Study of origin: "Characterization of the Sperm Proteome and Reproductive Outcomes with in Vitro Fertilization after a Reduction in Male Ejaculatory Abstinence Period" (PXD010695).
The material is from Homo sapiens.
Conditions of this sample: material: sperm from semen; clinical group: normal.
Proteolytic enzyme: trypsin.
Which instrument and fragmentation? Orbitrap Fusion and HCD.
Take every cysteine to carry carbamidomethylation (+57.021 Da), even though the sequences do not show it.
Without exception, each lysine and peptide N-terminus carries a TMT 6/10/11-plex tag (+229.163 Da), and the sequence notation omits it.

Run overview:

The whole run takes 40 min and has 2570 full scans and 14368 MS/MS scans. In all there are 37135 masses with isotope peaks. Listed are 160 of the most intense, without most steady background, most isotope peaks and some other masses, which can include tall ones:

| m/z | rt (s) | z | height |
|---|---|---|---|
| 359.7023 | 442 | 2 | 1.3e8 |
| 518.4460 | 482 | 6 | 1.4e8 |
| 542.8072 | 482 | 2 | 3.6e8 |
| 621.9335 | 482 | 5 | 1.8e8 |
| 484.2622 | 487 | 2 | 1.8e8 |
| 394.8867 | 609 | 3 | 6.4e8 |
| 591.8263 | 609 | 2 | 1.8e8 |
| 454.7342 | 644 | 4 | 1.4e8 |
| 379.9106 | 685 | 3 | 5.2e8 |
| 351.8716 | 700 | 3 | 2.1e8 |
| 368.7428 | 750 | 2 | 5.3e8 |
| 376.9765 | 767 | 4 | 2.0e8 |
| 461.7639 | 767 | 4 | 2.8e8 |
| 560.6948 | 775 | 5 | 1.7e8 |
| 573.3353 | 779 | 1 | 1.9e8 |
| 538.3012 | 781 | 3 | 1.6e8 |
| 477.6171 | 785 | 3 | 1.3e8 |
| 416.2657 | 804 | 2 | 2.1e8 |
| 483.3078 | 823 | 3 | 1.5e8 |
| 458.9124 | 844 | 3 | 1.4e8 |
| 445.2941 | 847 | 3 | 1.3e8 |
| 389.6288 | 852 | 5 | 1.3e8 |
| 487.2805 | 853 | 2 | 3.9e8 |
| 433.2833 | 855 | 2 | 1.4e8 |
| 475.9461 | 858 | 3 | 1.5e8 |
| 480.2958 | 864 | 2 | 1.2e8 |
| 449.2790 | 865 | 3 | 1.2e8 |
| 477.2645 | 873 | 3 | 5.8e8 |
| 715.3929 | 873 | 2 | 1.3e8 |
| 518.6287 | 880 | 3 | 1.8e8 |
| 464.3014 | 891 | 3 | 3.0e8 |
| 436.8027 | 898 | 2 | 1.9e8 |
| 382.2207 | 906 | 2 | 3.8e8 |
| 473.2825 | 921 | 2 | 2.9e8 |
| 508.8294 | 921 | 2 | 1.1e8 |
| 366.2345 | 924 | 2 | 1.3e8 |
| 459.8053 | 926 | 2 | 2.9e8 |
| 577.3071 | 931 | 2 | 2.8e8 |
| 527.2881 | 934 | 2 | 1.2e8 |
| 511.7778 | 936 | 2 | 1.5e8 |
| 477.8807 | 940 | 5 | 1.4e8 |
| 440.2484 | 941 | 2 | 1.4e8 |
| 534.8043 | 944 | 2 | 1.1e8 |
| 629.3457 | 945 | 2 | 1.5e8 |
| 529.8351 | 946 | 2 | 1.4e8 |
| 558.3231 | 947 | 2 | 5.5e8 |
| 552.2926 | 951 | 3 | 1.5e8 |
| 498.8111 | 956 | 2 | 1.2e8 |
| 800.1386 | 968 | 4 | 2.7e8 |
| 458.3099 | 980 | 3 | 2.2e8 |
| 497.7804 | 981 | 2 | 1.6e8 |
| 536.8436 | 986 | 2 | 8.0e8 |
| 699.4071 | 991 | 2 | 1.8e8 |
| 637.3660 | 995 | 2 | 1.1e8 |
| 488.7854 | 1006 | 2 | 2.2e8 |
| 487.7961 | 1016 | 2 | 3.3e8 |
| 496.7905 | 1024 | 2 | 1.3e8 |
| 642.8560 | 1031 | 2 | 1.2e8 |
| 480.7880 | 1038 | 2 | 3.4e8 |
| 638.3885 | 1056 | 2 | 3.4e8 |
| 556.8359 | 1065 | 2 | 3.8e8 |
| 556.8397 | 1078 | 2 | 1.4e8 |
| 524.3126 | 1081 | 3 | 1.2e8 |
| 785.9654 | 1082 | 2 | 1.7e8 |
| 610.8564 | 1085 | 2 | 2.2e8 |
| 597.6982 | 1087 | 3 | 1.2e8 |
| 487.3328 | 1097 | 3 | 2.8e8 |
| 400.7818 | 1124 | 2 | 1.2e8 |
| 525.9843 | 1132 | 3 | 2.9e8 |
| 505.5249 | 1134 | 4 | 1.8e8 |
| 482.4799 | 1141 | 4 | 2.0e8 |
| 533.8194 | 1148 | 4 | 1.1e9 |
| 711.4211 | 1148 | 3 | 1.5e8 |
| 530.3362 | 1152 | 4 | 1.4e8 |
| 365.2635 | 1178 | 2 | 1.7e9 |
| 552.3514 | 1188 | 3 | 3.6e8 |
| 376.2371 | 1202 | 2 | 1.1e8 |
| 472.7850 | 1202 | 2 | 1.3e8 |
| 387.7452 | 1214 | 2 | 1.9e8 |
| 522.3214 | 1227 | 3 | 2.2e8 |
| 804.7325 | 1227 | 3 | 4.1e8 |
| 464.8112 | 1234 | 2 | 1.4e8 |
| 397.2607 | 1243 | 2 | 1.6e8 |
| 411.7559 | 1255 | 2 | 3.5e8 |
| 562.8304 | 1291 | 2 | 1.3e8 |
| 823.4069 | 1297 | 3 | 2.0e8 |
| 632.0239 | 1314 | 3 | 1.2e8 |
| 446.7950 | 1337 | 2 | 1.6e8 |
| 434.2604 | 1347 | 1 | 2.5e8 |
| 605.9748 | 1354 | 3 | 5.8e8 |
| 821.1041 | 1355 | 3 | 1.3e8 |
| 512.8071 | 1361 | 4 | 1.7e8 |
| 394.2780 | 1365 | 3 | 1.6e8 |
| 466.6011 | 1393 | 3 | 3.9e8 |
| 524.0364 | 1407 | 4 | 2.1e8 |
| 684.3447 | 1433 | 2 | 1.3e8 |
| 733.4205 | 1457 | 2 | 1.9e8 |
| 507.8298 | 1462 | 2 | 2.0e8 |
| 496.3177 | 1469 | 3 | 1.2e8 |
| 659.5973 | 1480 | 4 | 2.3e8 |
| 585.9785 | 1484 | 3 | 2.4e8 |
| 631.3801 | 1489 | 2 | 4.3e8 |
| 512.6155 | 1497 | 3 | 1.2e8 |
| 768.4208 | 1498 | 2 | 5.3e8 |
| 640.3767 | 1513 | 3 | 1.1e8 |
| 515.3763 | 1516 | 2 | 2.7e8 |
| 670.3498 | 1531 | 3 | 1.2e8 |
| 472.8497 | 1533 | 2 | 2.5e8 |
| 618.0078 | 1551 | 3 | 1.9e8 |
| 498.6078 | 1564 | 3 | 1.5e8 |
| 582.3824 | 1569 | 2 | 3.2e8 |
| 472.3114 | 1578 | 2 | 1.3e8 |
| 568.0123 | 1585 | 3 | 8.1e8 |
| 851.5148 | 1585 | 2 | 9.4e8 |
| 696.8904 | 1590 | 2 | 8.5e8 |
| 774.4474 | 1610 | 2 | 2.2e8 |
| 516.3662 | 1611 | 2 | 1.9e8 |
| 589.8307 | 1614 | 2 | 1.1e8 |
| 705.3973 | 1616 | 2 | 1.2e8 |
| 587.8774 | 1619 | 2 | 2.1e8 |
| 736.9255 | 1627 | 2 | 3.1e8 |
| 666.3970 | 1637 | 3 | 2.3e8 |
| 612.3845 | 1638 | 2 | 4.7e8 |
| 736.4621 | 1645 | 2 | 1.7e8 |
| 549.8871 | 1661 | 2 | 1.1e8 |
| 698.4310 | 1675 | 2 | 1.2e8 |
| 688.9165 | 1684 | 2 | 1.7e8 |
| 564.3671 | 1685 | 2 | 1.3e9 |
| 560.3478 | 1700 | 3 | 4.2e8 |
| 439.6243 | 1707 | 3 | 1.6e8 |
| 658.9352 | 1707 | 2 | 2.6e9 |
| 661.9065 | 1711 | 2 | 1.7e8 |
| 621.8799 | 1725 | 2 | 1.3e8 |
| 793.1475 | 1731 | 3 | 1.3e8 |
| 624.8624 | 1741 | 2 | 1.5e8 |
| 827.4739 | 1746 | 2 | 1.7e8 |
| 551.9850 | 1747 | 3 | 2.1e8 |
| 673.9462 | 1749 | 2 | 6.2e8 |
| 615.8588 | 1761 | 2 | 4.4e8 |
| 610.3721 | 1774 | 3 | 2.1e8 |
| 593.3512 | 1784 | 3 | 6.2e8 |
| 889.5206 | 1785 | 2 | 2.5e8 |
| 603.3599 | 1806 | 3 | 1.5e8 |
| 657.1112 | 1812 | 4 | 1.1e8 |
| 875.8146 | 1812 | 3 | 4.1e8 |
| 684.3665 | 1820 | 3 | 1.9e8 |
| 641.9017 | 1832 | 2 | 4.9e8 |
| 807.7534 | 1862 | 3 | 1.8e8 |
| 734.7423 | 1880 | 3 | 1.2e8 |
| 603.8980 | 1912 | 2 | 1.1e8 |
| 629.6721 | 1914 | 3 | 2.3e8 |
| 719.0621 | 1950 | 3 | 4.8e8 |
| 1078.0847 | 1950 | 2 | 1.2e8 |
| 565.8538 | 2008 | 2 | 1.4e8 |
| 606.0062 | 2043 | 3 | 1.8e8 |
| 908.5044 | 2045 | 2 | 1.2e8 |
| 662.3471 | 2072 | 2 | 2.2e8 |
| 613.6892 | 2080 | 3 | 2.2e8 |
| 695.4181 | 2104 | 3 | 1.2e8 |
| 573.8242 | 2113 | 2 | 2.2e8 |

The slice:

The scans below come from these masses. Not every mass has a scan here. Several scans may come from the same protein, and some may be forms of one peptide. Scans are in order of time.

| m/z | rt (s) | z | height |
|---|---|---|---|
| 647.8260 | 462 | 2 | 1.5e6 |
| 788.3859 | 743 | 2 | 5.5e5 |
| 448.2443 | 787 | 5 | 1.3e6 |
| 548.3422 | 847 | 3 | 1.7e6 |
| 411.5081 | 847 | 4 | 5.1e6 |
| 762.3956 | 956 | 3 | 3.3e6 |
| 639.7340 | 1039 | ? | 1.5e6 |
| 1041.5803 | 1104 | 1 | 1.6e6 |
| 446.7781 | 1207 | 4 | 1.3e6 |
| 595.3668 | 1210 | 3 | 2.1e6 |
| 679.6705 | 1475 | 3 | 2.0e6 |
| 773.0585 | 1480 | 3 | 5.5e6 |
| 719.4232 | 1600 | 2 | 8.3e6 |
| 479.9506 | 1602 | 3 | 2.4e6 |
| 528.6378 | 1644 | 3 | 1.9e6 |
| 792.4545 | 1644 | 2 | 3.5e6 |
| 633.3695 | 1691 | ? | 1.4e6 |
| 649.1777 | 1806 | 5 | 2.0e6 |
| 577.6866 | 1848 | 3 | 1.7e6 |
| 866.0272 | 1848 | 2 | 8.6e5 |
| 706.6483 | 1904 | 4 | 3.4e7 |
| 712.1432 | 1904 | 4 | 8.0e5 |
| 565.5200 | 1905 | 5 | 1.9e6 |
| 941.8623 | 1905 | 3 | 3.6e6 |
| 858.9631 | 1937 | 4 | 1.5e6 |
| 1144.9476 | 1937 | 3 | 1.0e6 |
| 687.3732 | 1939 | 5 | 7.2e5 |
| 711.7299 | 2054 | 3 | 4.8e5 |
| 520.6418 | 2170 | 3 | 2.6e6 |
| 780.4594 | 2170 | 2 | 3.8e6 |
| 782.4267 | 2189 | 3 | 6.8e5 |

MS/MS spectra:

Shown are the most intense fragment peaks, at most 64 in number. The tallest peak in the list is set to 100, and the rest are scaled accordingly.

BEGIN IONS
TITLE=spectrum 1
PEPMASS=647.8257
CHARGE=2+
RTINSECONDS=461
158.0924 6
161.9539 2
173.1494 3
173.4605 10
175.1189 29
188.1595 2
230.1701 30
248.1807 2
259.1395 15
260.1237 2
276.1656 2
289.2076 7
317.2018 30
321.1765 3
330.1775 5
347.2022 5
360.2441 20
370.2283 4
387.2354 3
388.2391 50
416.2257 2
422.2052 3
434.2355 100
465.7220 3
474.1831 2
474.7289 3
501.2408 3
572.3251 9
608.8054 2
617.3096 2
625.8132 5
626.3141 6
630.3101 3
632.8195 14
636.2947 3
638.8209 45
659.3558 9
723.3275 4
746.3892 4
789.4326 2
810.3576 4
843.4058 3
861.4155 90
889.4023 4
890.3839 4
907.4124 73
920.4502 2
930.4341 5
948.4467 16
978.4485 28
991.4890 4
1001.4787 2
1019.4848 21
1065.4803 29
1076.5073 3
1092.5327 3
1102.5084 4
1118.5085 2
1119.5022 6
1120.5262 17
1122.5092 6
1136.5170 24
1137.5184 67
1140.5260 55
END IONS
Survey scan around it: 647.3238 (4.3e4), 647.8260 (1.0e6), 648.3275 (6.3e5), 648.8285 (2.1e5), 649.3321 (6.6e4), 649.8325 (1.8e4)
Annotated peaks: 175.1189 y1 +R; 276.1656 y2 +T; 347.2022 y3 +A; 434.2355 y4 +S; 636.2947 y6 +SD; 723.3275 y7 +S; 810.3576 y8 +S; 907.4124 y9 +P; 978.4485 y10 +A; 317.2018 b1 +S; 388.2391 b2 +A; 572.3251 b4 +PS; 659.3558 b5 +S; 746.3892 b6 +S; 861.4155 b7 +D; 948.4467 b8 +S; 1019.4848 b9 +A; 1120.5262 b10 +T; 158.0924 y1-NH3; 259.1395 y2-NH3; 330.1775 y3-NH3; 416.2257 y4-H2O; 889.4023 y9-H2O; 890.3839 y9-NH3; 370.2283 b2-H2O; 843.4058 b7-H2O; 930.4341 b8-H2O; 1001.4787 b9-H2O; 289.2076 a1; 360.2441 a2; 920.4502 a8; 991.4890 a9; 1092.5327 a10; 638.8209 p-H2O^2; 260.1237 int. SAT; 474.1831 int. PSSSD; 230.1701 tag ion
Top candidate: SAPSSSDSATR - very high, 99%

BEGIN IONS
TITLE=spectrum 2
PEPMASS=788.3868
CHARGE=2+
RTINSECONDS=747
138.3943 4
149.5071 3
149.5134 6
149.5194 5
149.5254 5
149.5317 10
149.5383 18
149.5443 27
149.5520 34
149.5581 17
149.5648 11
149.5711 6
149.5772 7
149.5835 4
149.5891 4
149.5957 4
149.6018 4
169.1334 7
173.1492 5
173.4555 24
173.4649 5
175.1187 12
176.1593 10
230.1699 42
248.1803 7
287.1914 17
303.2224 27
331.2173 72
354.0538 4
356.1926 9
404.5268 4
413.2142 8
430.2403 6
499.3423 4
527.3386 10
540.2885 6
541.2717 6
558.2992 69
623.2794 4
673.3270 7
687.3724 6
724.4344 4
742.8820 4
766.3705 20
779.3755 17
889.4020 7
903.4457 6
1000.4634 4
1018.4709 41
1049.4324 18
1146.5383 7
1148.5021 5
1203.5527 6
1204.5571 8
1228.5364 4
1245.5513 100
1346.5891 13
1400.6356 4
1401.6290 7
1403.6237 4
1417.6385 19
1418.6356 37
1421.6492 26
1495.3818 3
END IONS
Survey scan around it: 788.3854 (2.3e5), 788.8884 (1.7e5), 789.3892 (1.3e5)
Annotated peaks: 175.1187 y1 +R; 430.2403 y4 +GPT; 558.2992 y5 +Q; 673.3270 y6 +D; 889.4020 y8 +SE; 1049.4324 y9 +C; 1148.5021 y10 +V; 1245.5513 y11 +P; 623.2794 y11^2; 331.2173 b1 +T; 527.3386 b3 +PV; 687.3724 b4 +C; 903.4457 b6 +SE; 1018.4709 b7 +D; 1146.5383 b8 +Q; 1203.5527 b9 +G; 356.1926 y3-NH3; 413.2142 y4-NH3; 540.2885 y5-H2O; 541.2717 y5-NH3; 1228.5364 y11-NH3; 1000.4634 b7-H2O; 303.2224 a1; 499.3423 a3; 779.3755 p-H2O^2; 230.1699 tag ion; 1204.5571 b9 isotope
Top candidate: TPVCSEDQGPTR - very high, 99%

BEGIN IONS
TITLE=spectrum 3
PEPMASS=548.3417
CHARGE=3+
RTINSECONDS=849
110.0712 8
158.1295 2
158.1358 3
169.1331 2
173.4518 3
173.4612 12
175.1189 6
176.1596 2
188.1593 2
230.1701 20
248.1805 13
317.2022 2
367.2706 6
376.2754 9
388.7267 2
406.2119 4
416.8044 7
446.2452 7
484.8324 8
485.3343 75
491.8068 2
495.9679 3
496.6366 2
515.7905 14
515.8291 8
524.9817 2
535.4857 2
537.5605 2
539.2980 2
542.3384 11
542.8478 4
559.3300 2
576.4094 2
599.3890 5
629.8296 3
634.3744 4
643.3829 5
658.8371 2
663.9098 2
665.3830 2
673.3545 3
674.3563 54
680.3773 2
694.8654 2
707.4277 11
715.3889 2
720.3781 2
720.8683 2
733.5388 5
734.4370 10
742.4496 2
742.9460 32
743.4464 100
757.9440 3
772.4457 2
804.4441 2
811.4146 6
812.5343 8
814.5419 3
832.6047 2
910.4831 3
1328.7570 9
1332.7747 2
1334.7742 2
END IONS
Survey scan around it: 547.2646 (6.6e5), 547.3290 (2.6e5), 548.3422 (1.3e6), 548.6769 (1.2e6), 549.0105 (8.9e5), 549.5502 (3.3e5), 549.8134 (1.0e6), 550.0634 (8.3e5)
Annotated peaks: 376.2754 y1 +K; 733.5388 y2 +K; 367.2706 y2^2; 832.6047 y3 +V; 416.8044 y3^2; 485.3343 y4^2 +H; 542.8478 y5^2 +D; 599.3890 y6^2 +I; 663.9098 y7^2 +E; 317.2022 b1 +S; 446.2452 b2 +E; 559.3300 b3 +I; 674.3563 b4 +D; 811.4146 b5 +H; 406.2119 b5^2; 910.4831 b6 +V; 634.3744 b7^2 +K; 542.3384 p-H2O^3; 110.0712 immonium H; 230.1701 tag ion
Top candidate: SEIDHVKK - very high, 99%

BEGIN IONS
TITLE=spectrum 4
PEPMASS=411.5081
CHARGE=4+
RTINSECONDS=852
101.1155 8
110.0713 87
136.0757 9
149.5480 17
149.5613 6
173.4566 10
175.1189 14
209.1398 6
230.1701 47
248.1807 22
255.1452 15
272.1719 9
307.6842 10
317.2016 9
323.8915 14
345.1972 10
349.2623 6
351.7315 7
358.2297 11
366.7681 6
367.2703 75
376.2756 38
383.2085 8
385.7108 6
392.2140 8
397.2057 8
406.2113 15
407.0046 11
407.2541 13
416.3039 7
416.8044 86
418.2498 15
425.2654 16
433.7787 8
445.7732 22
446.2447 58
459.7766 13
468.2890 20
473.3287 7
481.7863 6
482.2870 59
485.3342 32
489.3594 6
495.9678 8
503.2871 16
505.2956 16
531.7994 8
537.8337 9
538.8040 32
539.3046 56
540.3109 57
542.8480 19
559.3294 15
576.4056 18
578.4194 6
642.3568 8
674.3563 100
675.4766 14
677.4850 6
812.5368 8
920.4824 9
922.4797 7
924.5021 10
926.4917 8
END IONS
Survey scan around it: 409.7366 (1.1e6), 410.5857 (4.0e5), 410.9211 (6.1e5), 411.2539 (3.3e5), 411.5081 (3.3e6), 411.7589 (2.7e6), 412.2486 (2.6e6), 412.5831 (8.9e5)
The same neutral mass as scan 3, in a different charge state and at about the same time. The peaks in common include that scan's b3, b4, b5^2, y1, y2^2, y3^2, y4^2 and y5^2.
Annotated peaks: 376.2756 y1 +K; 367.2703 y2^2 +K; 416.8044 y3^2 +V; 485.3342 y4^2 +H; 323.8915 y4^3; 542.8480 y5^2 +D; 317.2016 b1 +S; 446.2447 b2 +E; 559.3294 b3 +I; 674.3563 b4 +D; 406.2113 b5^2 +H; 397.2057 b5-H2O^2; 418.2498 a2; 407.0046 p-H2O^4; 407.2541 p-NH3^4; 110.0713 immonium H; 230.1701 tag ion
Top candidate: SEIDHVKK - very high, 99%

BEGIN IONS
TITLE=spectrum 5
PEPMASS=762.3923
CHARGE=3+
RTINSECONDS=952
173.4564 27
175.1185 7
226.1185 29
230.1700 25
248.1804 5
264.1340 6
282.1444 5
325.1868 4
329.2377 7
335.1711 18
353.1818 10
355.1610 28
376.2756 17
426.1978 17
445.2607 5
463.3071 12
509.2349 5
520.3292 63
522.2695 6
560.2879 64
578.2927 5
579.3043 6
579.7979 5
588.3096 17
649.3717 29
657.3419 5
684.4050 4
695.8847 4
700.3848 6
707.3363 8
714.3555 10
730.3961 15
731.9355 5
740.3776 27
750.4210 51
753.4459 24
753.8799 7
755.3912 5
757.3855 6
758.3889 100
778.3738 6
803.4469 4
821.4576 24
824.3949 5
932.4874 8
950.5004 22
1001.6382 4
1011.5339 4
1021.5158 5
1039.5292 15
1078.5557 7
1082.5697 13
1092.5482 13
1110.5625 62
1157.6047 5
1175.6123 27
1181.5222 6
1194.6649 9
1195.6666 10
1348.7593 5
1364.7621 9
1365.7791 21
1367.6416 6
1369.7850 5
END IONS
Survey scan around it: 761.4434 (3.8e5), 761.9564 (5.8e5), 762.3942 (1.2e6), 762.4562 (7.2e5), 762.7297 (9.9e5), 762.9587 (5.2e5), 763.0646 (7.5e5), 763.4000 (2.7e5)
Annotated peaks: 376.2756 y1 +K; 463.3071 y2 +S; 520.3292 y3 +G; 649.3717 y4 +E; 325.1868 y4^2; 750.4210 y5 +T; 821.4576 y6 +A; 950.5004 y7 +E; 1078.5557 y8 +Q; 1175.6123 y9 +P; 588.3096 y9^2; 445.2607 b2 +SQ; 560.2879 b3 +D; 657.3419 b4 +P; 758.3889 b5 +T; 1039.5292 b8 +PPS; 1110.5625 b9 +A; 803.4469 y6-H2O; 932.4874 y7-H2O; 1157.6047 y9-H2O; 579.3043 y9-H2O^2; 579.7979 y9-NH3^2; 755.3912 y13-H2O^2; 740.3776 b5-H2O; 1021.5158 b8-H2O; 1092.5482 b9-H2O; 730.3961 a5; 1011.5339 a8; 1082.5697 a9; 226.1185 int. PQ; 264.1340 int. PPS-H2O; 282.1444 int. PPS; 353.1818 int. PPSA; 355.1610 int. PQE; 426.1978 int. APQE; 578.2927 int. PPSAPQ; 230.1700 tag ion
Top candidate: SQDPTPPSAPQEATEGSK - very high, 99%

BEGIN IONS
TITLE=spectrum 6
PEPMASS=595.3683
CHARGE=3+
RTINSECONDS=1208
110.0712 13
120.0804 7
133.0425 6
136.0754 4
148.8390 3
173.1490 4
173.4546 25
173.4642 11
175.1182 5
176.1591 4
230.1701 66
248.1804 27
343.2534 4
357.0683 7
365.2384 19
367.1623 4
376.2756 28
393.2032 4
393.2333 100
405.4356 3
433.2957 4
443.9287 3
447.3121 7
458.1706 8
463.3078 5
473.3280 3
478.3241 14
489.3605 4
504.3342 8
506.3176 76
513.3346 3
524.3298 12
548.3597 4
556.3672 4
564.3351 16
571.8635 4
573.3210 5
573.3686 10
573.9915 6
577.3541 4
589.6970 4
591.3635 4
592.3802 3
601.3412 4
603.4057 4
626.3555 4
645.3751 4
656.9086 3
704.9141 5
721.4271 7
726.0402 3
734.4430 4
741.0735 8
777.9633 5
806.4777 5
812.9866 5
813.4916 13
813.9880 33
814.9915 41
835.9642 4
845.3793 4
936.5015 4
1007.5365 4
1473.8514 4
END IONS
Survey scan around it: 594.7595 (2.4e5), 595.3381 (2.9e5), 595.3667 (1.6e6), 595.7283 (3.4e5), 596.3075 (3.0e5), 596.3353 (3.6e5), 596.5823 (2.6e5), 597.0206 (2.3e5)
Annotated peaks: 376.2756 y1 +K; 513.3346 y2 +H; 592.3802 y6^2; 656.9086 y7^2 +E; 721.4271 y8^2 +E; 343.2534 b1 +L; 601.3412 b3 +EE; 571.8635 b6^2 +ALK; 704.9141 b8^2 +EH; 589.6970 p-NH3^3; 110.0712 immonium H; 230.1701 tag ion
Top candidate: LEEALKEHK - high, 90%

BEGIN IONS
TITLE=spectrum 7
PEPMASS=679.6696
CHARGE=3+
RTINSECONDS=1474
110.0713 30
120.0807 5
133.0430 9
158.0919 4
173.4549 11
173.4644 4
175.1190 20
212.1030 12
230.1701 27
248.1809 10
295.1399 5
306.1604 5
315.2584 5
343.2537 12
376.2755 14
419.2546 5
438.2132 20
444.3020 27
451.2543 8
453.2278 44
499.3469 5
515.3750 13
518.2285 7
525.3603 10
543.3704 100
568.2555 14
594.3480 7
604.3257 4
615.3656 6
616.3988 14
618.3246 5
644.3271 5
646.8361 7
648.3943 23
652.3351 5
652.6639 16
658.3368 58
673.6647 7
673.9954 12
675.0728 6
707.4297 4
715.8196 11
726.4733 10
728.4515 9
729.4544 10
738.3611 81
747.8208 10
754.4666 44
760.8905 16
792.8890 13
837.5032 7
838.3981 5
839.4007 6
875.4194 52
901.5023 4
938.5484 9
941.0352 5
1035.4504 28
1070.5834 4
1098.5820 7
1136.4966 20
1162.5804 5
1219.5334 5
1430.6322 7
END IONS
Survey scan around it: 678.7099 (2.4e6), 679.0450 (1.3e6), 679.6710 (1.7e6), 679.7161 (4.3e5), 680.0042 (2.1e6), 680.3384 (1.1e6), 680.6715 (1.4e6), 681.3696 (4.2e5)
Annotated peaks: 175.1190 y1 +R; 306.1604 y2 +M; 453.2278 y3 +F; 568.2555 y4 +D; 738.3611 y6 +GI; 875.4194 y7 +H; 438.2132 y7^2; 1035.4504 y8 +C; 518.2285 y8^2; 1136.4966 y9 +T; 747.8208 y12^2 +PNM(ox); 343.2537 b1 +I; 444.3020 b2 +T; 543.3704 b3 +V; 754.4666 b5 +PN; 901.5023 b6 +M(ox); 1162.5804 b8 +TC; 792.8890 b12^2; 158.0919 y1-NH3; 1219.5334 y10-CH4SO; 1430.6322 y12-CH4SO; 715.8196 y12-CH4SO^2; 525.3603 b3-H2O; 837.5032 b6-CH4SO; 938.5484 b7-CH4SO; 1098.5820 b8-CH4SO; 315.2584 a1; 515.3750 a3; 726.4733 a5; 658.3368 p-CH4SO^3; 673.6647 p-H2O^3; 673.9954 p-NH3^3; 212.1030 int. PN; 110.0713 immonium H; 120.0807 immonium F; 133.0430 immonium C(cam); 230.1701 tag ion
Top candidate: ITVPNM(ox)TCHGIDFMR - very high, 99%

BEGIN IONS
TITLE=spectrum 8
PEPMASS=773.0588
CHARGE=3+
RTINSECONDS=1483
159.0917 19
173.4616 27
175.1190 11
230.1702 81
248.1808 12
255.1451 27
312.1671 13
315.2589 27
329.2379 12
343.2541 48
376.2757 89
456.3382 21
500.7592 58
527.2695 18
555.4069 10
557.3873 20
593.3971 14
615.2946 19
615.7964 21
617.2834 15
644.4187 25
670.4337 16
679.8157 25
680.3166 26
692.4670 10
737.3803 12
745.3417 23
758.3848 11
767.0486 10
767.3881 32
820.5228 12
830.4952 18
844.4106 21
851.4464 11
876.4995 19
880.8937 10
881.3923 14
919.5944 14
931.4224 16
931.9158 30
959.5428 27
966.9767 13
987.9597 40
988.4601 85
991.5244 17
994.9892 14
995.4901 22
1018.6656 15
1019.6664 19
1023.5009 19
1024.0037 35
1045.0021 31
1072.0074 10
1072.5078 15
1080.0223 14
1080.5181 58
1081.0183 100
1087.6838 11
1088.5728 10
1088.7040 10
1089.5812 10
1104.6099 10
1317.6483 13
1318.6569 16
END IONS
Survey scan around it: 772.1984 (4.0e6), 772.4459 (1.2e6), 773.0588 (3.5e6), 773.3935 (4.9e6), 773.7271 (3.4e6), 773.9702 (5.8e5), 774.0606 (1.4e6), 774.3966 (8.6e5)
Annotated peaks: 175.1190 y1 +R; 617.2834 y6; 745.3417 y7 +Q; 844.4106 y8 +V; 500.7592 y9^2 +R; 615.2946 y11^2 +ND; 679.8157 y12^2 +E; 880.8937 y15^2 +SWE; 931.4224 y16^2 +T; 987.9597 y17^2 +L; 343.2541 b1 +I; 456.3382 b2 +L; 557.3873 b3 +T; 644.4187 b4 +S; 830.4952 b5 +W; 959.5428 b6 +E; 1317.6483 b9 +END; 737.3803 b10^2 +R; 994.9892 b15^2; 1023.5009 b16^2 +G; 255.1451 y2-NH3; 312.1671 y3-NH3; 315.2589 a1; 767.0486 p-H2O^3; 767.3881 p-NH3^3; 159.0917 immonium W; 230.1702 tag ion; 615.7964 y11^2 isotope; 680.3166 y12^2 isotope; 881.3923 y15^2 isotope; 931.9158 y16^2 isotope; 988.4601 y17^2 isotope; 995.4901 b15^2 isotope; 1024.0037 b16^2 isotope; 1318.6569 b9 isotope
Top candidate: ILTSWEENDRVQCAGGPR - very high, 99%

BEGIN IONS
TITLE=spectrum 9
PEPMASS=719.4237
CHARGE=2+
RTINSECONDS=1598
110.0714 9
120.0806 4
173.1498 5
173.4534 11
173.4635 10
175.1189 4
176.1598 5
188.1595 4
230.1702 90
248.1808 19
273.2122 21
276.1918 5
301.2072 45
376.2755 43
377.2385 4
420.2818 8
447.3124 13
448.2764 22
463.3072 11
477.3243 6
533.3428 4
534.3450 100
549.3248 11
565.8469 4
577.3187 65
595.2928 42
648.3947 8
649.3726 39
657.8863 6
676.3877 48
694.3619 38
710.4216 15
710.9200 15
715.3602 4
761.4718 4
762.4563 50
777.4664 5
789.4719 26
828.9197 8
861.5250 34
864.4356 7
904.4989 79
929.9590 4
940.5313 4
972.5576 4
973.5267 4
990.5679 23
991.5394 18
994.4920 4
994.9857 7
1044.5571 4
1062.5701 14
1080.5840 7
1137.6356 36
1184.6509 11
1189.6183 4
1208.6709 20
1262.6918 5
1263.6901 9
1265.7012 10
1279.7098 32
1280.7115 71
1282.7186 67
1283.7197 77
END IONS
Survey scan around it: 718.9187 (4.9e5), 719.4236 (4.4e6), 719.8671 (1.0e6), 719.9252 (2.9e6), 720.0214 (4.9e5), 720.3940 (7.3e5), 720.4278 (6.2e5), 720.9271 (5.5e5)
Annotated peaks: 376.2755 y1 +K; 447.3124 y2 +A; 534.3450 y3 +S; 649.3726 y4 +D; 762.4563 y5 +L; 861.5250 y6 +V; 990.5679 y7 +E; 1137.6356 y8 +F; 301.2072 b1 +A; 448.2764 b2 +F; 577.3187 b3 +E; 676.3877 b4 +V; 789.4719 b5 +L; 904.4989 b6 +D; 991.5394 b7 +S; 1062.5701 b8 +A; 972.5576 y7-H2O; 973.5267 b7-H2O; 1044.5571 b8-H2O; 273.2122 a1; 420.2818 a2; 549.3248 a3; 648.3947 a4; 761.4718 a5; 710.4216 p-H2O^2; 120.0806 immonium F; 230.1702 tag ion; 710.9200 p-H2O^2 isotope
Top candidate: AFEVLDSAK - very high, 99%
Further peaks fit a co-eluting peptide: SYDVPPPPMEPDHPFYSNISK [z=4] - 463.3072 y2; 595.2928 b3; 694.3619 b4; 777.4664 y5; 940.5313 y6; 1184.6509 y8

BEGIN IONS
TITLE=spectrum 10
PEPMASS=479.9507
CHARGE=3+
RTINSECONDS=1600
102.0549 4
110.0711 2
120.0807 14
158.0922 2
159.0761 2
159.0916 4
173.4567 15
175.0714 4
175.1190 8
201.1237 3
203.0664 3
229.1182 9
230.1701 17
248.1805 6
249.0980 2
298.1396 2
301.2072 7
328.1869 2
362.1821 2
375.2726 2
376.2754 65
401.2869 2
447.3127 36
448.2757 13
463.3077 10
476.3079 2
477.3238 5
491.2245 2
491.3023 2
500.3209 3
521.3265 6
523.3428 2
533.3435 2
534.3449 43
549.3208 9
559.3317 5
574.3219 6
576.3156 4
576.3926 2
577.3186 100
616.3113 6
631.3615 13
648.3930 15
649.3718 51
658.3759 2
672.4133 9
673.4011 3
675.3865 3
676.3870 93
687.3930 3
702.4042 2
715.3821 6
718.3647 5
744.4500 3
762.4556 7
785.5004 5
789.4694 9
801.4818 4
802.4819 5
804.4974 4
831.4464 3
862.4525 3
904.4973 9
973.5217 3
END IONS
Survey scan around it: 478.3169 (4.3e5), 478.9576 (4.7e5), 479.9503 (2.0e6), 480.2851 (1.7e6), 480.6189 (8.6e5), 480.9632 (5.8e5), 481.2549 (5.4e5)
Same neutral mass as scan 9, at another charge and at about the same time. Shared peaks include scan 9's b4, b5, b6, y1, y2, y3, y4 and y5.
Annotated peaks: 376.2754 y1 +K; 447.3127 y2 +A; 534.3449 y3 +S; 649.3718 y4 +D; 762.4556 y5 +L; 301.2072 b1 +A; 448.2757 b2 +F; 577.3186 b3 +E; 676.3870 b4 +V; 789.4694 b5 +L; 904.4973 b6 +D; 631.3615 y4-H2O; 744.4500 y5-H2O; 658.3759 b4-H2O; 973.5217 b7-H2O; 549.3208 a3; 648.3930 a4; 159.0761 int. SA; 175.0714 int. DS-CO; 201.1237 int. EV-CO; 203.0664 int. DS; 229.1182 int. EV; 328.1869 int. VLD; 102.0549 immonium E; 120.0807 immonium F; 230.1701 tag ion
Top candidate: AFEVLDSAK - very high, 99%

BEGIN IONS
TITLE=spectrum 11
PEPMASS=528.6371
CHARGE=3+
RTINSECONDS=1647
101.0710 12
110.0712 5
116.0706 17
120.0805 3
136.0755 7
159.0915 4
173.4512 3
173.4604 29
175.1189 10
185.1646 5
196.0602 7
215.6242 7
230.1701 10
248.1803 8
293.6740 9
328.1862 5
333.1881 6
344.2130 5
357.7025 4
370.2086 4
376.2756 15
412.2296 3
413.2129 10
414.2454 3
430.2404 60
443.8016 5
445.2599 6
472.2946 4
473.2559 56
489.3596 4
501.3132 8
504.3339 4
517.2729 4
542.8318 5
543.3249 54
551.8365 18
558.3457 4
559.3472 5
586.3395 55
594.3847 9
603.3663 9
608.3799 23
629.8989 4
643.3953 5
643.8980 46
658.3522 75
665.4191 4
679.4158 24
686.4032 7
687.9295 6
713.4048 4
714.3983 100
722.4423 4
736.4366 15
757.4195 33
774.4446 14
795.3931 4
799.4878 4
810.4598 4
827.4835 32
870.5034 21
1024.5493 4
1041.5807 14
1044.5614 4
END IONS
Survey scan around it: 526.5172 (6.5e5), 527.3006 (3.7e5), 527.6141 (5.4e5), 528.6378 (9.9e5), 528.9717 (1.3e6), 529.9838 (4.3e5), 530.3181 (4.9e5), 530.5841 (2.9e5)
Annotated peaks: 175.1189 y1 +R; 333.1881 y3 +TG; 430.2404 y4 +P; 215.6242 y4^2; 543.3249 y5 +L; 658.3522 y6 +D; 757.4195 y7 +V; 870.5034 y8 +L; 344.2130 b1 +N; 473.2559 b2 +E; 586.3395 b3 +L; 714.3983 b4 +Q; 827.4835 b5 +L; 1041.5807 b7 +VD; 412.2296 y4-H2O; 413.2129 y4-NH3; 370.2086 y7-H2O^2; 810.4598 b5-NH3; 1024.5493 b7-NH3; 445.2599 a2; 558.3457 a3; 686.4032 a4; 799.4878 a5; 328.1862 int. LVD; 101.0710 immonium Q; 230.1701 tag ion
Top candidate: NELQLVDLPTGR - very high, 99%

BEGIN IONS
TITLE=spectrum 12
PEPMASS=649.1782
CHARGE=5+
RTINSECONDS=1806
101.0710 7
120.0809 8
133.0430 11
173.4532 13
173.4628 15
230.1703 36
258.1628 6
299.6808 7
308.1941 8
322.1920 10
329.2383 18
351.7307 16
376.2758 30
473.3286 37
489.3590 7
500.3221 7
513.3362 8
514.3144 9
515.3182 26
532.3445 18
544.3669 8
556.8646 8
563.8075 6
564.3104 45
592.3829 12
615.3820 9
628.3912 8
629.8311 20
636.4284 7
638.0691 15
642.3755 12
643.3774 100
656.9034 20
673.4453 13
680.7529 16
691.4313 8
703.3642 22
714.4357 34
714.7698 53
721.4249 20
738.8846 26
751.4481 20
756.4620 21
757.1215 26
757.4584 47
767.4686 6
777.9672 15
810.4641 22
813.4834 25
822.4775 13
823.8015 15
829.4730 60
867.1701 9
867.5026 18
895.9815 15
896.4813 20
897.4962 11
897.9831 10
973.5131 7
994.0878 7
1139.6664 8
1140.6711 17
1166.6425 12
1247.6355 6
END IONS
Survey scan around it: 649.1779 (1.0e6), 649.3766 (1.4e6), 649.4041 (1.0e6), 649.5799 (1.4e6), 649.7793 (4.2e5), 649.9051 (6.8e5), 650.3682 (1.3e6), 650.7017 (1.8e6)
Compared with scan 6, this peptide measures about 1457.77 Da heavier. Recurring here: that scan's y1, y2, y6^2, y7^2 and y8^2.
Annotated peaks: 376.2758 y1 +K; 513.3362 y2 +H; 642.3755 y3 +E; 500.3221 y4^2 +K; 556.8646 y5^2 +L; 592.3829 y6^2 +A; 656.9034 y7^2 +E; 721.4249 y8^2 +E; 777.9672 y9^2 +L; 638.0691 y10^3 +K; 680.7529 y11^3 +Q; 714.4357 y12^3 +T; 757.1215 y13^3 +Q; 810.4641 y14^3 +C; 829.4730 y15^3 +G; 867.1701 y16^3 +I; 329.2383 b1 +V; 515.3182 b2 +W; 643.3774 b3 +Q; 756.4620 b4 +I; 813.4834 b5 +G; 973.5131 b6 +C; 867.5026 b16^3; 615.3820 a3; 101.0710 immonium Q; 133.0430 immonium C(cam); 230.1703 tag ion; 714.7698 y12^3 isotope; 757.4584 y13^3 isotope
Top candidate: VWQIGCQTQKLEEALKEHK - very high, 99%

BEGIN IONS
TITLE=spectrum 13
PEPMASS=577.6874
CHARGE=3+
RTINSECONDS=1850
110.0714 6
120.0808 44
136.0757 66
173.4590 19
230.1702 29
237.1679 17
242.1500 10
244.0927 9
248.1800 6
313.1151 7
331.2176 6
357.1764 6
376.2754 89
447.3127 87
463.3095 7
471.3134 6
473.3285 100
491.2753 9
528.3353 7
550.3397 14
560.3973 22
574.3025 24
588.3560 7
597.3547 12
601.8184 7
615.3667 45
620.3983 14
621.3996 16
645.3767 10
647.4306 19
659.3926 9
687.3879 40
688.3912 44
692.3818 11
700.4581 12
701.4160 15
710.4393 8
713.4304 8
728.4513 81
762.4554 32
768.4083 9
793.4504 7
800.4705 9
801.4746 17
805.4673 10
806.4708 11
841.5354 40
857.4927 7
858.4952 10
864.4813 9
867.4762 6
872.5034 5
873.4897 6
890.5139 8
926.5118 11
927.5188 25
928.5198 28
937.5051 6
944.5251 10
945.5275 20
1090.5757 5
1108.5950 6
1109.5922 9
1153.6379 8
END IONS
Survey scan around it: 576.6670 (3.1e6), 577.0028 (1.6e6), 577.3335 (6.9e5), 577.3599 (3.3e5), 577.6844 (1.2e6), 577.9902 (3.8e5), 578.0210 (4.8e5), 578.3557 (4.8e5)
Annotated peaks: 376.2754 y1 +K; 447.3127 y2 +A; 560.3973 y3 +L; 647.4306 y4 +S; 762.4554 y5 +D; 890.5139 y6 +Q; 471.3134 b2 +QL; 528.3353 b3 +G; 615.3667 b4 +S; 728.4513 b5 +I; 841.5354 b6 +L; 872.5034 y6-H2O; 873.4897 y6-NH3; 597.3547 b4-H2O; 710.4393 b5-H2O; 1153.6379 b9-H2O; 700.4581 a5; 357.1764 int. LQD; 230.1702 tag ion
Top candidate: QLGSILQDSLAK - very high, 99%
Further peaks fit a co-eluting peptide: TENLLGSYFPK [z=3] - 473.3285 y2; 574.3025 b3; 620.3983 y3; 687.3879 b4; 800.4705 b5; 857.4927 b6; 927.5188 y6; 944.5251 b7

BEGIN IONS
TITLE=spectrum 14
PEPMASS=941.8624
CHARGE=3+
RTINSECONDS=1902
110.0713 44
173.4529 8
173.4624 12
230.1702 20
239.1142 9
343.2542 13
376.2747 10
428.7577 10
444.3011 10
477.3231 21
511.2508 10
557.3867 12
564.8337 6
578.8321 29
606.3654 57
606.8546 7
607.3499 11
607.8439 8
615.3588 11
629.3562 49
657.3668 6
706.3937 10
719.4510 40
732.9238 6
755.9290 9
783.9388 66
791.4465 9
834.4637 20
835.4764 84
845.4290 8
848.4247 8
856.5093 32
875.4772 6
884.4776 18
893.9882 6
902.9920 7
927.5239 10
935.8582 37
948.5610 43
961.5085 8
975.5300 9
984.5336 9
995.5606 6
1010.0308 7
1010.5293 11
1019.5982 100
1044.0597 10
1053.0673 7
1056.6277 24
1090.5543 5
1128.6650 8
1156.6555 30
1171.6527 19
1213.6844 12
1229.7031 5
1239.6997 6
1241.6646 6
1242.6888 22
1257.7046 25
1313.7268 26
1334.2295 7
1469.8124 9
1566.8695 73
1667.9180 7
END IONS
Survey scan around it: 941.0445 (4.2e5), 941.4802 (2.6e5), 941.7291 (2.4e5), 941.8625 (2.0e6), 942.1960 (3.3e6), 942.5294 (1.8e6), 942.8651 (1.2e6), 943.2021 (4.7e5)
Annotated peaks: 376.2747 y1 +K; 477.3231 y2 +T; 606.3654 y3 +E; 719.4510 y4 +I; 856.5093 y5 +H; 428.7577 y5^2; 1056.6277 y7 +LS; 1171.6527 y8 +D; 1242.6888 y9 +A; 1313.7268 y10 +A; 657.3668 y10^2; 1469.8124 y12 +GV; 1566.8695 y13 +P; 783.9388 y13^2; 1667.9180 y14 +T; 834.4637 y14^2; 902.9920 y15^2 +H; 343.2542 b1 +L; 444.3011 b2 +T; 557.3867 b3 +L; 835.4764 b5 +YD; 948.5610 b6 +I; 1019.5982 b7 +A; 1156.6555 b8 +H; 578.8321 b8^2; 1257.7046 b9 +T; 629.3562 b9^2; 706.3937 b11^2 +PG; 755.9290 b12^2 +V; 791.4465 b13^2 +A; 884.4776 b15^2 +AD; 984.5336 b17^2 +LS; 1053.0673 b18^2 +H; 893.9882 y15-H2O^2; 1239.6997 b9-H2O; 875.4772 b15-H2O^2; 975.5300 b17-H2O^2; 1044.0597 b18-H2O^2; 1128.6650 a8; 1229.7031 a9; 935.8582 p-H2O^3; 239.1142 int. HT; 511.2508 int. PGVAAD; 110.0713 immonium H; 230.1702 tag ion
Top candidate: LTLYDIAHTPGVAADLSHIETK - very high, 99%

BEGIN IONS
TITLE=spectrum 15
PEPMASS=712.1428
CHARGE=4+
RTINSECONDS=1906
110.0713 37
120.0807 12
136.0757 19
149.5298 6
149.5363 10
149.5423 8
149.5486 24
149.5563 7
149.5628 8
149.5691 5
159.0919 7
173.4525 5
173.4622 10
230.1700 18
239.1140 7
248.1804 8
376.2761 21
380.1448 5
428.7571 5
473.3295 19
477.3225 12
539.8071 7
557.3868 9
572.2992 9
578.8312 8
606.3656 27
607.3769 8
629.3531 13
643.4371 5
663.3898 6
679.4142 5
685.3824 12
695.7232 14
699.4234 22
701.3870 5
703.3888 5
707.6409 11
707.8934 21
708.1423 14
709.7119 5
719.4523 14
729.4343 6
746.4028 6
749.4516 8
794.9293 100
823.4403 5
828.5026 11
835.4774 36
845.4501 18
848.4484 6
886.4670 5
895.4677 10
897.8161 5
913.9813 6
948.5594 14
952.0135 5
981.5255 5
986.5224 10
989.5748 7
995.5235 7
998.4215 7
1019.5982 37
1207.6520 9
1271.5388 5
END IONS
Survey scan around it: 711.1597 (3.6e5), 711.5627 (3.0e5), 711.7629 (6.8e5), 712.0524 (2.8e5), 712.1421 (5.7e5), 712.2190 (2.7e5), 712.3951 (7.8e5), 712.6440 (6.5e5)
Compared with scan 14, the neutral mass is about 21.98 Da heavier. The peaks in common include scan 14's b7, b8^2, b9^2, y1, y2, y3, y4 and y5^2. Shifted by that mass, divided by the ion's charge: that scan's b15^2 to 895.4677, b17^2 to 995.5235, y13^2 to 794.9293, y14^2 to 845.4501, y15^2 to 913.9813.
Annotated peaks: 376.2761 y1 +K; 477.3225 y2 +T; 606.3656 y3 +E; 719.4523 y4 +I; 428.7571 y5^2 +H; 746.4028 y12^2; 794.9293 y13^2 +P; 845.4501 y14^2 +T; 913.9813 y15^2 +H; 557.3868 b3 +LTL; 835.4774 b5 +YD; 948.5594 b6 +I; 1019.5982 b7 +A; 578.8312 b8^2 +H; 629.3531 b9^2 +T; 895.4677 b15^2; 952.0135 b16^2 +L; 995.5235 b17^2 +S; 709.7119 b18^3 +H; 886.4670 b15-H2O^2; 986.5224 b17-H2O^2; 707.6409 p-H2O^4; 707.8934 p-NH3^4; 239.1140 int. HT; 110.0713 immonium H; 136.0757 immonium Y; 230.1700 tag ion; 708.1423 p-NH3^4 isotope
Top candidate: LTLYDIAHTPGVAADLSHIETK with a sodium ion in place of a proton (+21.982 Da); the site is not settled - high, 90%

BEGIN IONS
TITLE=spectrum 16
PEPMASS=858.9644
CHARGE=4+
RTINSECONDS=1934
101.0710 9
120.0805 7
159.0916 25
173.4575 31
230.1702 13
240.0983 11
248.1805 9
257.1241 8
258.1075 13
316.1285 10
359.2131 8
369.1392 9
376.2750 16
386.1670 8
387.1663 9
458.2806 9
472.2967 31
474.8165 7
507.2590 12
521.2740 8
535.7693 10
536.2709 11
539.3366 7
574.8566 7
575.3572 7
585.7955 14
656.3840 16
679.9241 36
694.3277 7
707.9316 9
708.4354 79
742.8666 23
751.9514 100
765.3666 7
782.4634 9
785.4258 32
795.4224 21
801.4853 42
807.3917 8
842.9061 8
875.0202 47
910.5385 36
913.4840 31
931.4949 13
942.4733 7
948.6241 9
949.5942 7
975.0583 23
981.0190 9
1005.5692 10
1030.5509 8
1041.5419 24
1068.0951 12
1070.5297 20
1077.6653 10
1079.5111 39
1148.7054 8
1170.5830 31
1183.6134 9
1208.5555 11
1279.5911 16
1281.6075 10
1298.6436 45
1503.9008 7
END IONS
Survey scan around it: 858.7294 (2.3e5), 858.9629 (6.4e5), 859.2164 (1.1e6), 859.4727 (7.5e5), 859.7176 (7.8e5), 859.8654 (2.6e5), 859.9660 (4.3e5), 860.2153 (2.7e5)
Annotated peaks: 376.2750 y1 +K; 948.6241 y4 +TNK; 474.8165 y4^2; 1077.6653 y5 +E; 539.3366 y5^2; 1148.7054 y6 +A; 574.8566 y6^2; 679.9241 y8^2 +PL; 708.4354 y9^2 +G; 751.9514 y10^2 +S; 801.4853 y11^2 +V; 875.0202 y12^2 +F; 910.5385 y13^2 +A; 975.0583 y14^2 +E; 1068.0951 y15^2 +W; 359.2131 b1 +E; 472.2967 b2 +L; 656.3840 b4 +PS; 785.4258 b5 +E; 913.4840 b6 +Q; 1041.5419 b7 +Q; 1170.5830 b8 +E; 1298.6436 b9 +Q; 1281.6075 b9-NH3; 240.0983 int. EQ-H2O; 257.1241 int. QQ; 258.1075 int. EQ; 316.1285 int. WE; 386.1670 int. EQQ; 387.1663 int. WEA; 101.0710 immonium Q; 120.0805 immonium F; 159.0916 immonium W; 230.1702 tag ion; 575.3572 y6^2 isotope
Top candidate: ELPSEQQEQWEAFVSGPLAETNKK - very high, 99%

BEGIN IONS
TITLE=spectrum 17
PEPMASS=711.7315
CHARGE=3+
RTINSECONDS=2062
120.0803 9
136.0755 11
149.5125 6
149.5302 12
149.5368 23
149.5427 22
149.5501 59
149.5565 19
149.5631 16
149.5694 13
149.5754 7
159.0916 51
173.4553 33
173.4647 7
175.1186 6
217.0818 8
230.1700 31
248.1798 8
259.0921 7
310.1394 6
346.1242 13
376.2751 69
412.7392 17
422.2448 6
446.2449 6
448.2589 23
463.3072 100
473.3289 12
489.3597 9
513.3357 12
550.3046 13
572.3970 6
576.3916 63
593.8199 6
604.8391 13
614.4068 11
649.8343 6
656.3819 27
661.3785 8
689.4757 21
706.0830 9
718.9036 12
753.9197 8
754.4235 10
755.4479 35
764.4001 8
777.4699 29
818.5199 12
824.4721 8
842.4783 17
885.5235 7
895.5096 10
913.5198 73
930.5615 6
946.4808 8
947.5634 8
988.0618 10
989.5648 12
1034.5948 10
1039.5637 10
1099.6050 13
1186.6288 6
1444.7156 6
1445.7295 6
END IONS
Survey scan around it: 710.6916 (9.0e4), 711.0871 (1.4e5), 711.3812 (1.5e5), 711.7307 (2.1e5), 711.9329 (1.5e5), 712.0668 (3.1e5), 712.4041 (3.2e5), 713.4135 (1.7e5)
Annotated peaks: 376.2751 y1 +K; 463.3072 y2 +S; 576.3916 y3 +I; 689.4757 y4 +L; 818.5199 y5 +E; 947.5634 y6 +E; 1034.5948 y7 +S; 446.2449 b2 +ES; 656.3819 b4 +PL; 755.4479 b5 +V; 842.4783 b6 +S; 913.5198 b7 +A; 1099.6050 b8 +W; 1186.6288 b9 +S; 1444.7156 b11 +EE; 824.4721 b6-H2O; 895.5096 b7-H2O; 885.5235 a7; 217.0818 int. SE; 259.0921 int. EE; 346.1242 int. SEE; 159.0916 immonium W; 230.1700 tag ion; 1445.7295 b11 isotope
Top candidate: ESPLVSAWSEELISK - very high, 99%

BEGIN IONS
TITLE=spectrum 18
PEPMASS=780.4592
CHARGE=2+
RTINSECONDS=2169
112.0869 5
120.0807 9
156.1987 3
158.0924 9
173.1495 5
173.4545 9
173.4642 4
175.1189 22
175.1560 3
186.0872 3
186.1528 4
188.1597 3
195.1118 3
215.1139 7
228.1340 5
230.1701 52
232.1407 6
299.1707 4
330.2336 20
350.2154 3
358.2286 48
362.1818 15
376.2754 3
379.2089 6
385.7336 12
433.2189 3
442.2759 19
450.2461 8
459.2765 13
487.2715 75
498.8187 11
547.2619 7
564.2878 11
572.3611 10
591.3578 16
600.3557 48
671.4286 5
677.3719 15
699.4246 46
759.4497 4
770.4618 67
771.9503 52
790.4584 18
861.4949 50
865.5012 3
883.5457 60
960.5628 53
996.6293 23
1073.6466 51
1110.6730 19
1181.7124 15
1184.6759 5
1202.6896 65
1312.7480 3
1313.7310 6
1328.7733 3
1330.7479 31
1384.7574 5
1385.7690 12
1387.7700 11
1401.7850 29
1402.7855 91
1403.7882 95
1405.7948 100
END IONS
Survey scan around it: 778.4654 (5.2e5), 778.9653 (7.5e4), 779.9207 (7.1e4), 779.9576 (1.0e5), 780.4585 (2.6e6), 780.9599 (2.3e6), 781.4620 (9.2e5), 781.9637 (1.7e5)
Annotated peaks: 175.1189 y1 +R; 232.1407 y2 +G; 379.2089 y3 +F; 450.2461 y4 +A; 564.2878 y5 +N; 677.3719 y6 +L; 790.4584 y7 +L; 861.4949 y8 +A; 960.5628 y9 +V; 1073.6466 y10 +I; 1202.6896 y11 +E; 358.2286 b1 +Q; 487.2715 b2 +E; 600.3557 b3 +I; 699.4246 b4 +V; 770.4618 b5 +A; 883.5457 b6 +L; 996.6293 b7 +L; 1110.6730 b8 +N; 1181.7124 b9 +A; 1328.7733 b10 +F; 158.0924 y1-NH3; 215.1139 y2-NH3; 362.1818 y3-NH3; 433.2189 y4-NH3; 547.2619 y5-NH3; 1184.6759 y11-H2O; 330.2336 a1; 459.2765 a2; 572.3611 a3; 671.4286 a4; 771.9503 p-NH3^2; 186.0872 int. NA; 228.1340 int. LN; 299.1707 int. LNA; 112.0869 immonium R-NH3; 120.0807 immonium F; 230.1701 tag ion
Top candidate: QEIVALLNAFGR - very high, 99%

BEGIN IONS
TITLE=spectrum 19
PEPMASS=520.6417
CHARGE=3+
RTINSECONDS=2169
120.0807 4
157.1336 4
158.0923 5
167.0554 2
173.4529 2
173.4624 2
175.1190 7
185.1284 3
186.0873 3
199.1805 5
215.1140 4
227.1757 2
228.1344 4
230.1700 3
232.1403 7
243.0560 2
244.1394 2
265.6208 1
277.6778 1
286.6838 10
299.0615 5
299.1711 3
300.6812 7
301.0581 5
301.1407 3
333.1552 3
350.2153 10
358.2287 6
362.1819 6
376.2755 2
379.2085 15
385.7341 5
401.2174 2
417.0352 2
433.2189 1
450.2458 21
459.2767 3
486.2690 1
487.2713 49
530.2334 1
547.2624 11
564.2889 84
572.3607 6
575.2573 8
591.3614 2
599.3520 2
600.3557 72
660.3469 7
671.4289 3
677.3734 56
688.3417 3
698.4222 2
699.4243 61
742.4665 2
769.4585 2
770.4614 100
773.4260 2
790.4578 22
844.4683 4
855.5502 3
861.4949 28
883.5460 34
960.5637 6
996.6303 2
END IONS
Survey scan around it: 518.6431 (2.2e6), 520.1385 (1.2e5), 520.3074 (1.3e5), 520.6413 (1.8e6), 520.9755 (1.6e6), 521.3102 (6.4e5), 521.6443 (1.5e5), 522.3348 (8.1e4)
The same neutral mass as scan 18, at another charge and at about the same time. The peaks in common include scan 18's y2, y3, y4, y5, y6, y7, y8 and y9.
Annotated peaks: 175.1190 y1 +R; 232.1403 y2 +G; 379.2085 y3 +F; 450.2458 y4 +A; 564.2889 y5 +N; 677.3734 y6 +L; 790.4578 y7 +L; 861.4949 y8 +A; 960.5637 y9 +V; 358.2287 b1 +Q; 487.2713 b2 +E; 600.3557 b3 +I; 699.4243 b4 +V; 770.4614 b5 +A; 883.5460 b6 +L; 996.6303 b7 +L; 158.0923 y1-NH3; 215.1140 y2-NH3; 362.1819 y3-NH3; 433.2189 y4-NH3; 547.2624 y5-NH3; 660.3469 y6-NH3; 773.4260 y7-NH3; 844.4683 y8-NH3; 459.2767 a2; 572.3607 a3; 671.4289 a4; 742.4665 a5; 855.5502 a6; 157.1336 int. AL-CO; 185.1284 int. AL; 186.0873 int. NA; 199.1805 int. LL-CO; 227.1757 int. LL; 228.1344 int. LN; 299.1711 int. LNA; 333.1552 int. NAF; 120.0807 immonium F; 230.1700 tag ion
Top candidate: QEIVALLNAFGR - very high, 99%

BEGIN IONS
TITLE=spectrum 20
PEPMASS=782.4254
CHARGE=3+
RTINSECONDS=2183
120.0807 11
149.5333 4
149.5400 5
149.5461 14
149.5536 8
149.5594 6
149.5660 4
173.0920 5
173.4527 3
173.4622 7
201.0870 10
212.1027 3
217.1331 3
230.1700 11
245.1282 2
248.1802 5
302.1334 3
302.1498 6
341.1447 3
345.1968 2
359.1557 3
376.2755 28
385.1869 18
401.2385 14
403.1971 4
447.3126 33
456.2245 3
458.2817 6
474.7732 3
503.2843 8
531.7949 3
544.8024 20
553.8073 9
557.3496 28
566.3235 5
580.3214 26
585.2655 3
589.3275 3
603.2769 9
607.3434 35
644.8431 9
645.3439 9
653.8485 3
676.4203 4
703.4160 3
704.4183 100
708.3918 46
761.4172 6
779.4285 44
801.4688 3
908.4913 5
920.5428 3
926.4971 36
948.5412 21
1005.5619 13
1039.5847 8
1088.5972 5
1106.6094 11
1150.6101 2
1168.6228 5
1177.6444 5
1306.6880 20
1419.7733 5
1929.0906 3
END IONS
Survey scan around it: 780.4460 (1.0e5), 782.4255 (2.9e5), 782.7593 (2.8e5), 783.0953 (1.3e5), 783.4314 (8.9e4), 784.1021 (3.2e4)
Annotated peaks: 376.2755 y1 +K; 447.3126 y2 +A; 607.3434 y3 +C; 708.3918 y4 +T; 779.4285 y5 +A; 926.4971 y6 +F; 1039.5847 y7 +L; 1168.6228 y8 +E; 345.1968 b1 +D; 458.2817 b2 +I; 557.3496 b3 +V; 704.4183 b4 +F; 801.4688 b5 +P; 948.5412 b6 +F; 1005.5619 b7 +G; 1106.6094 b8 +T; 1177.6444 b9 +A; 1306.6880 b10 +E; 1419.7733 b11 +L; 761.4172 y5-H2O; 908.4913 y6-H2O; 1150.6101 y8-H2O; 1088.5972 b8-H2O; 676.4203 a4; 920.5428 a6; 173.0920 int. TA; 201.0870 int. AE; 217.1331 int. FP-CO; 245.1282 int. FP; 302.1334 int. TAE; 302.1498 int. PFG; 359.1557 int. GTAE; 403.1971 int. PFGT; 603.2769 int. PFGTAE; 120.0807 immonium F; 230.1700 tag ion
Top candidate: DIVFPFGTAELFATCAK - very high, 99%

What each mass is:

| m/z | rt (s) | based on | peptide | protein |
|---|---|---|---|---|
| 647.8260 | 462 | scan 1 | SAPSSSDSATR | PPP6R1 |
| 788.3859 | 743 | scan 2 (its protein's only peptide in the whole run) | TPVCSEDQGPTR | TBC1D2B (rests on one peptide) |
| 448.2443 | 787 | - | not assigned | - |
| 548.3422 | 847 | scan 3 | SEIDHVKK | KRT6A (or a close relative), a contaminant |
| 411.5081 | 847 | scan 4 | SEIDHVKK | KRT6A (or a close relative), a contaminant |
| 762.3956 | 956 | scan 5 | SQDPTPPSAPQEATEGSK | PPP6R1 |
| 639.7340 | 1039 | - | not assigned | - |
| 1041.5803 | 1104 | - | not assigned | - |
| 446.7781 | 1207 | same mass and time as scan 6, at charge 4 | LEEALKEHK | CFAP52 |
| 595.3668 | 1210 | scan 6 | LEEALKEHK | CFAP52 |
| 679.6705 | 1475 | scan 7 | ITVPNM(ox)TCHGIDFMR | CFAP52 |
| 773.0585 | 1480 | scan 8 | ILTSWEENDRVQCAGGPR | PPP6R1 |
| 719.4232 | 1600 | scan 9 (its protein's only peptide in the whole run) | AFEVLDSAK | EFCAB2 (or a close relative) (rests on one peptide) |
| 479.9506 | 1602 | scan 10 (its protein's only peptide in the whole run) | AFEVLDSAK | EFCAB2 (or a close relative) (rests on one peptide) |
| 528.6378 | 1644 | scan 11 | NELQLVDLPTGR | WDR11 |
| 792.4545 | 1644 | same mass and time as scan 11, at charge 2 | NELQLVDLPTGR | WDR11 |
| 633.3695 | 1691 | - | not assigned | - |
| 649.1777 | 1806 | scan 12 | VWQIGCQTQKLEEALKEHK | CFAP52 |
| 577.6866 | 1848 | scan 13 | QLGSILQDSLAK | PCM1 |
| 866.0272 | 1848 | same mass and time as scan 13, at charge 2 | QLGSILQDSLAK | PCM1 |
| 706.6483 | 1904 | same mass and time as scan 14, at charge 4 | LTLYDIAHTPGVAADLSHIETK | MDH2 |
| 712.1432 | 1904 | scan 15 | LTLYDIAHTPGVAADLSHIETK and a sodium ion in place of a proton (+21.982 Da), position not fixed by the fragments | MDH2 |
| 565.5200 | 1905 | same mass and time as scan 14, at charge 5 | LTLYDIAHTPGVAADLSHIETK | MDH2 |
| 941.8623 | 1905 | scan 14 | LTLYDIAHTPGVAADLSHIETK | MDH2 |
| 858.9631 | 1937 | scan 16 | ELPSEQQEQWEAFVSGPLAETNKK | PPP6R1 |
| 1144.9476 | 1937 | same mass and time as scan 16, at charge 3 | ELPSEQQEQWEAFVSGPLAETNKK | PPP6R1 |
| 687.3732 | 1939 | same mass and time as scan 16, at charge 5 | ELPSEQQEQWEAFVSGPLAETNKK | PPP6R1 |
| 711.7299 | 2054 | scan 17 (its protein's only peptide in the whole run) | ESPLVSAWSEELISK | H6PD (rests on one peptide) |
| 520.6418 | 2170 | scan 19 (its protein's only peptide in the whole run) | QEIVALLNAFGR | ERO1B (rests on one peptide) |
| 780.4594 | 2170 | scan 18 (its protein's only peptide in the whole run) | QEIVALLNAFGR | ERO1B (rests on one peptide) |
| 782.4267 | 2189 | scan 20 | DIVFPFGTAELFATCAK | CFAP52 |

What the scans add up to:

- Scans 1, 5, 8 and 16: 4 peptides of Serine/threonine-protein phosphatase 6 regulatory subunit 1 (PPP6R1, Q9UPN7). These scans cover residues 443-460, 493-516, 770-787 and 813-823 of its 881 residues.
- Scans 6, 7, 12 and 20: 4 peptides of Cilia- and flagella-associated protein 52 (CFAP52, Q8N1V2). These scans cover residues 337-353, 370-384 and 443-461 of its 620 residues.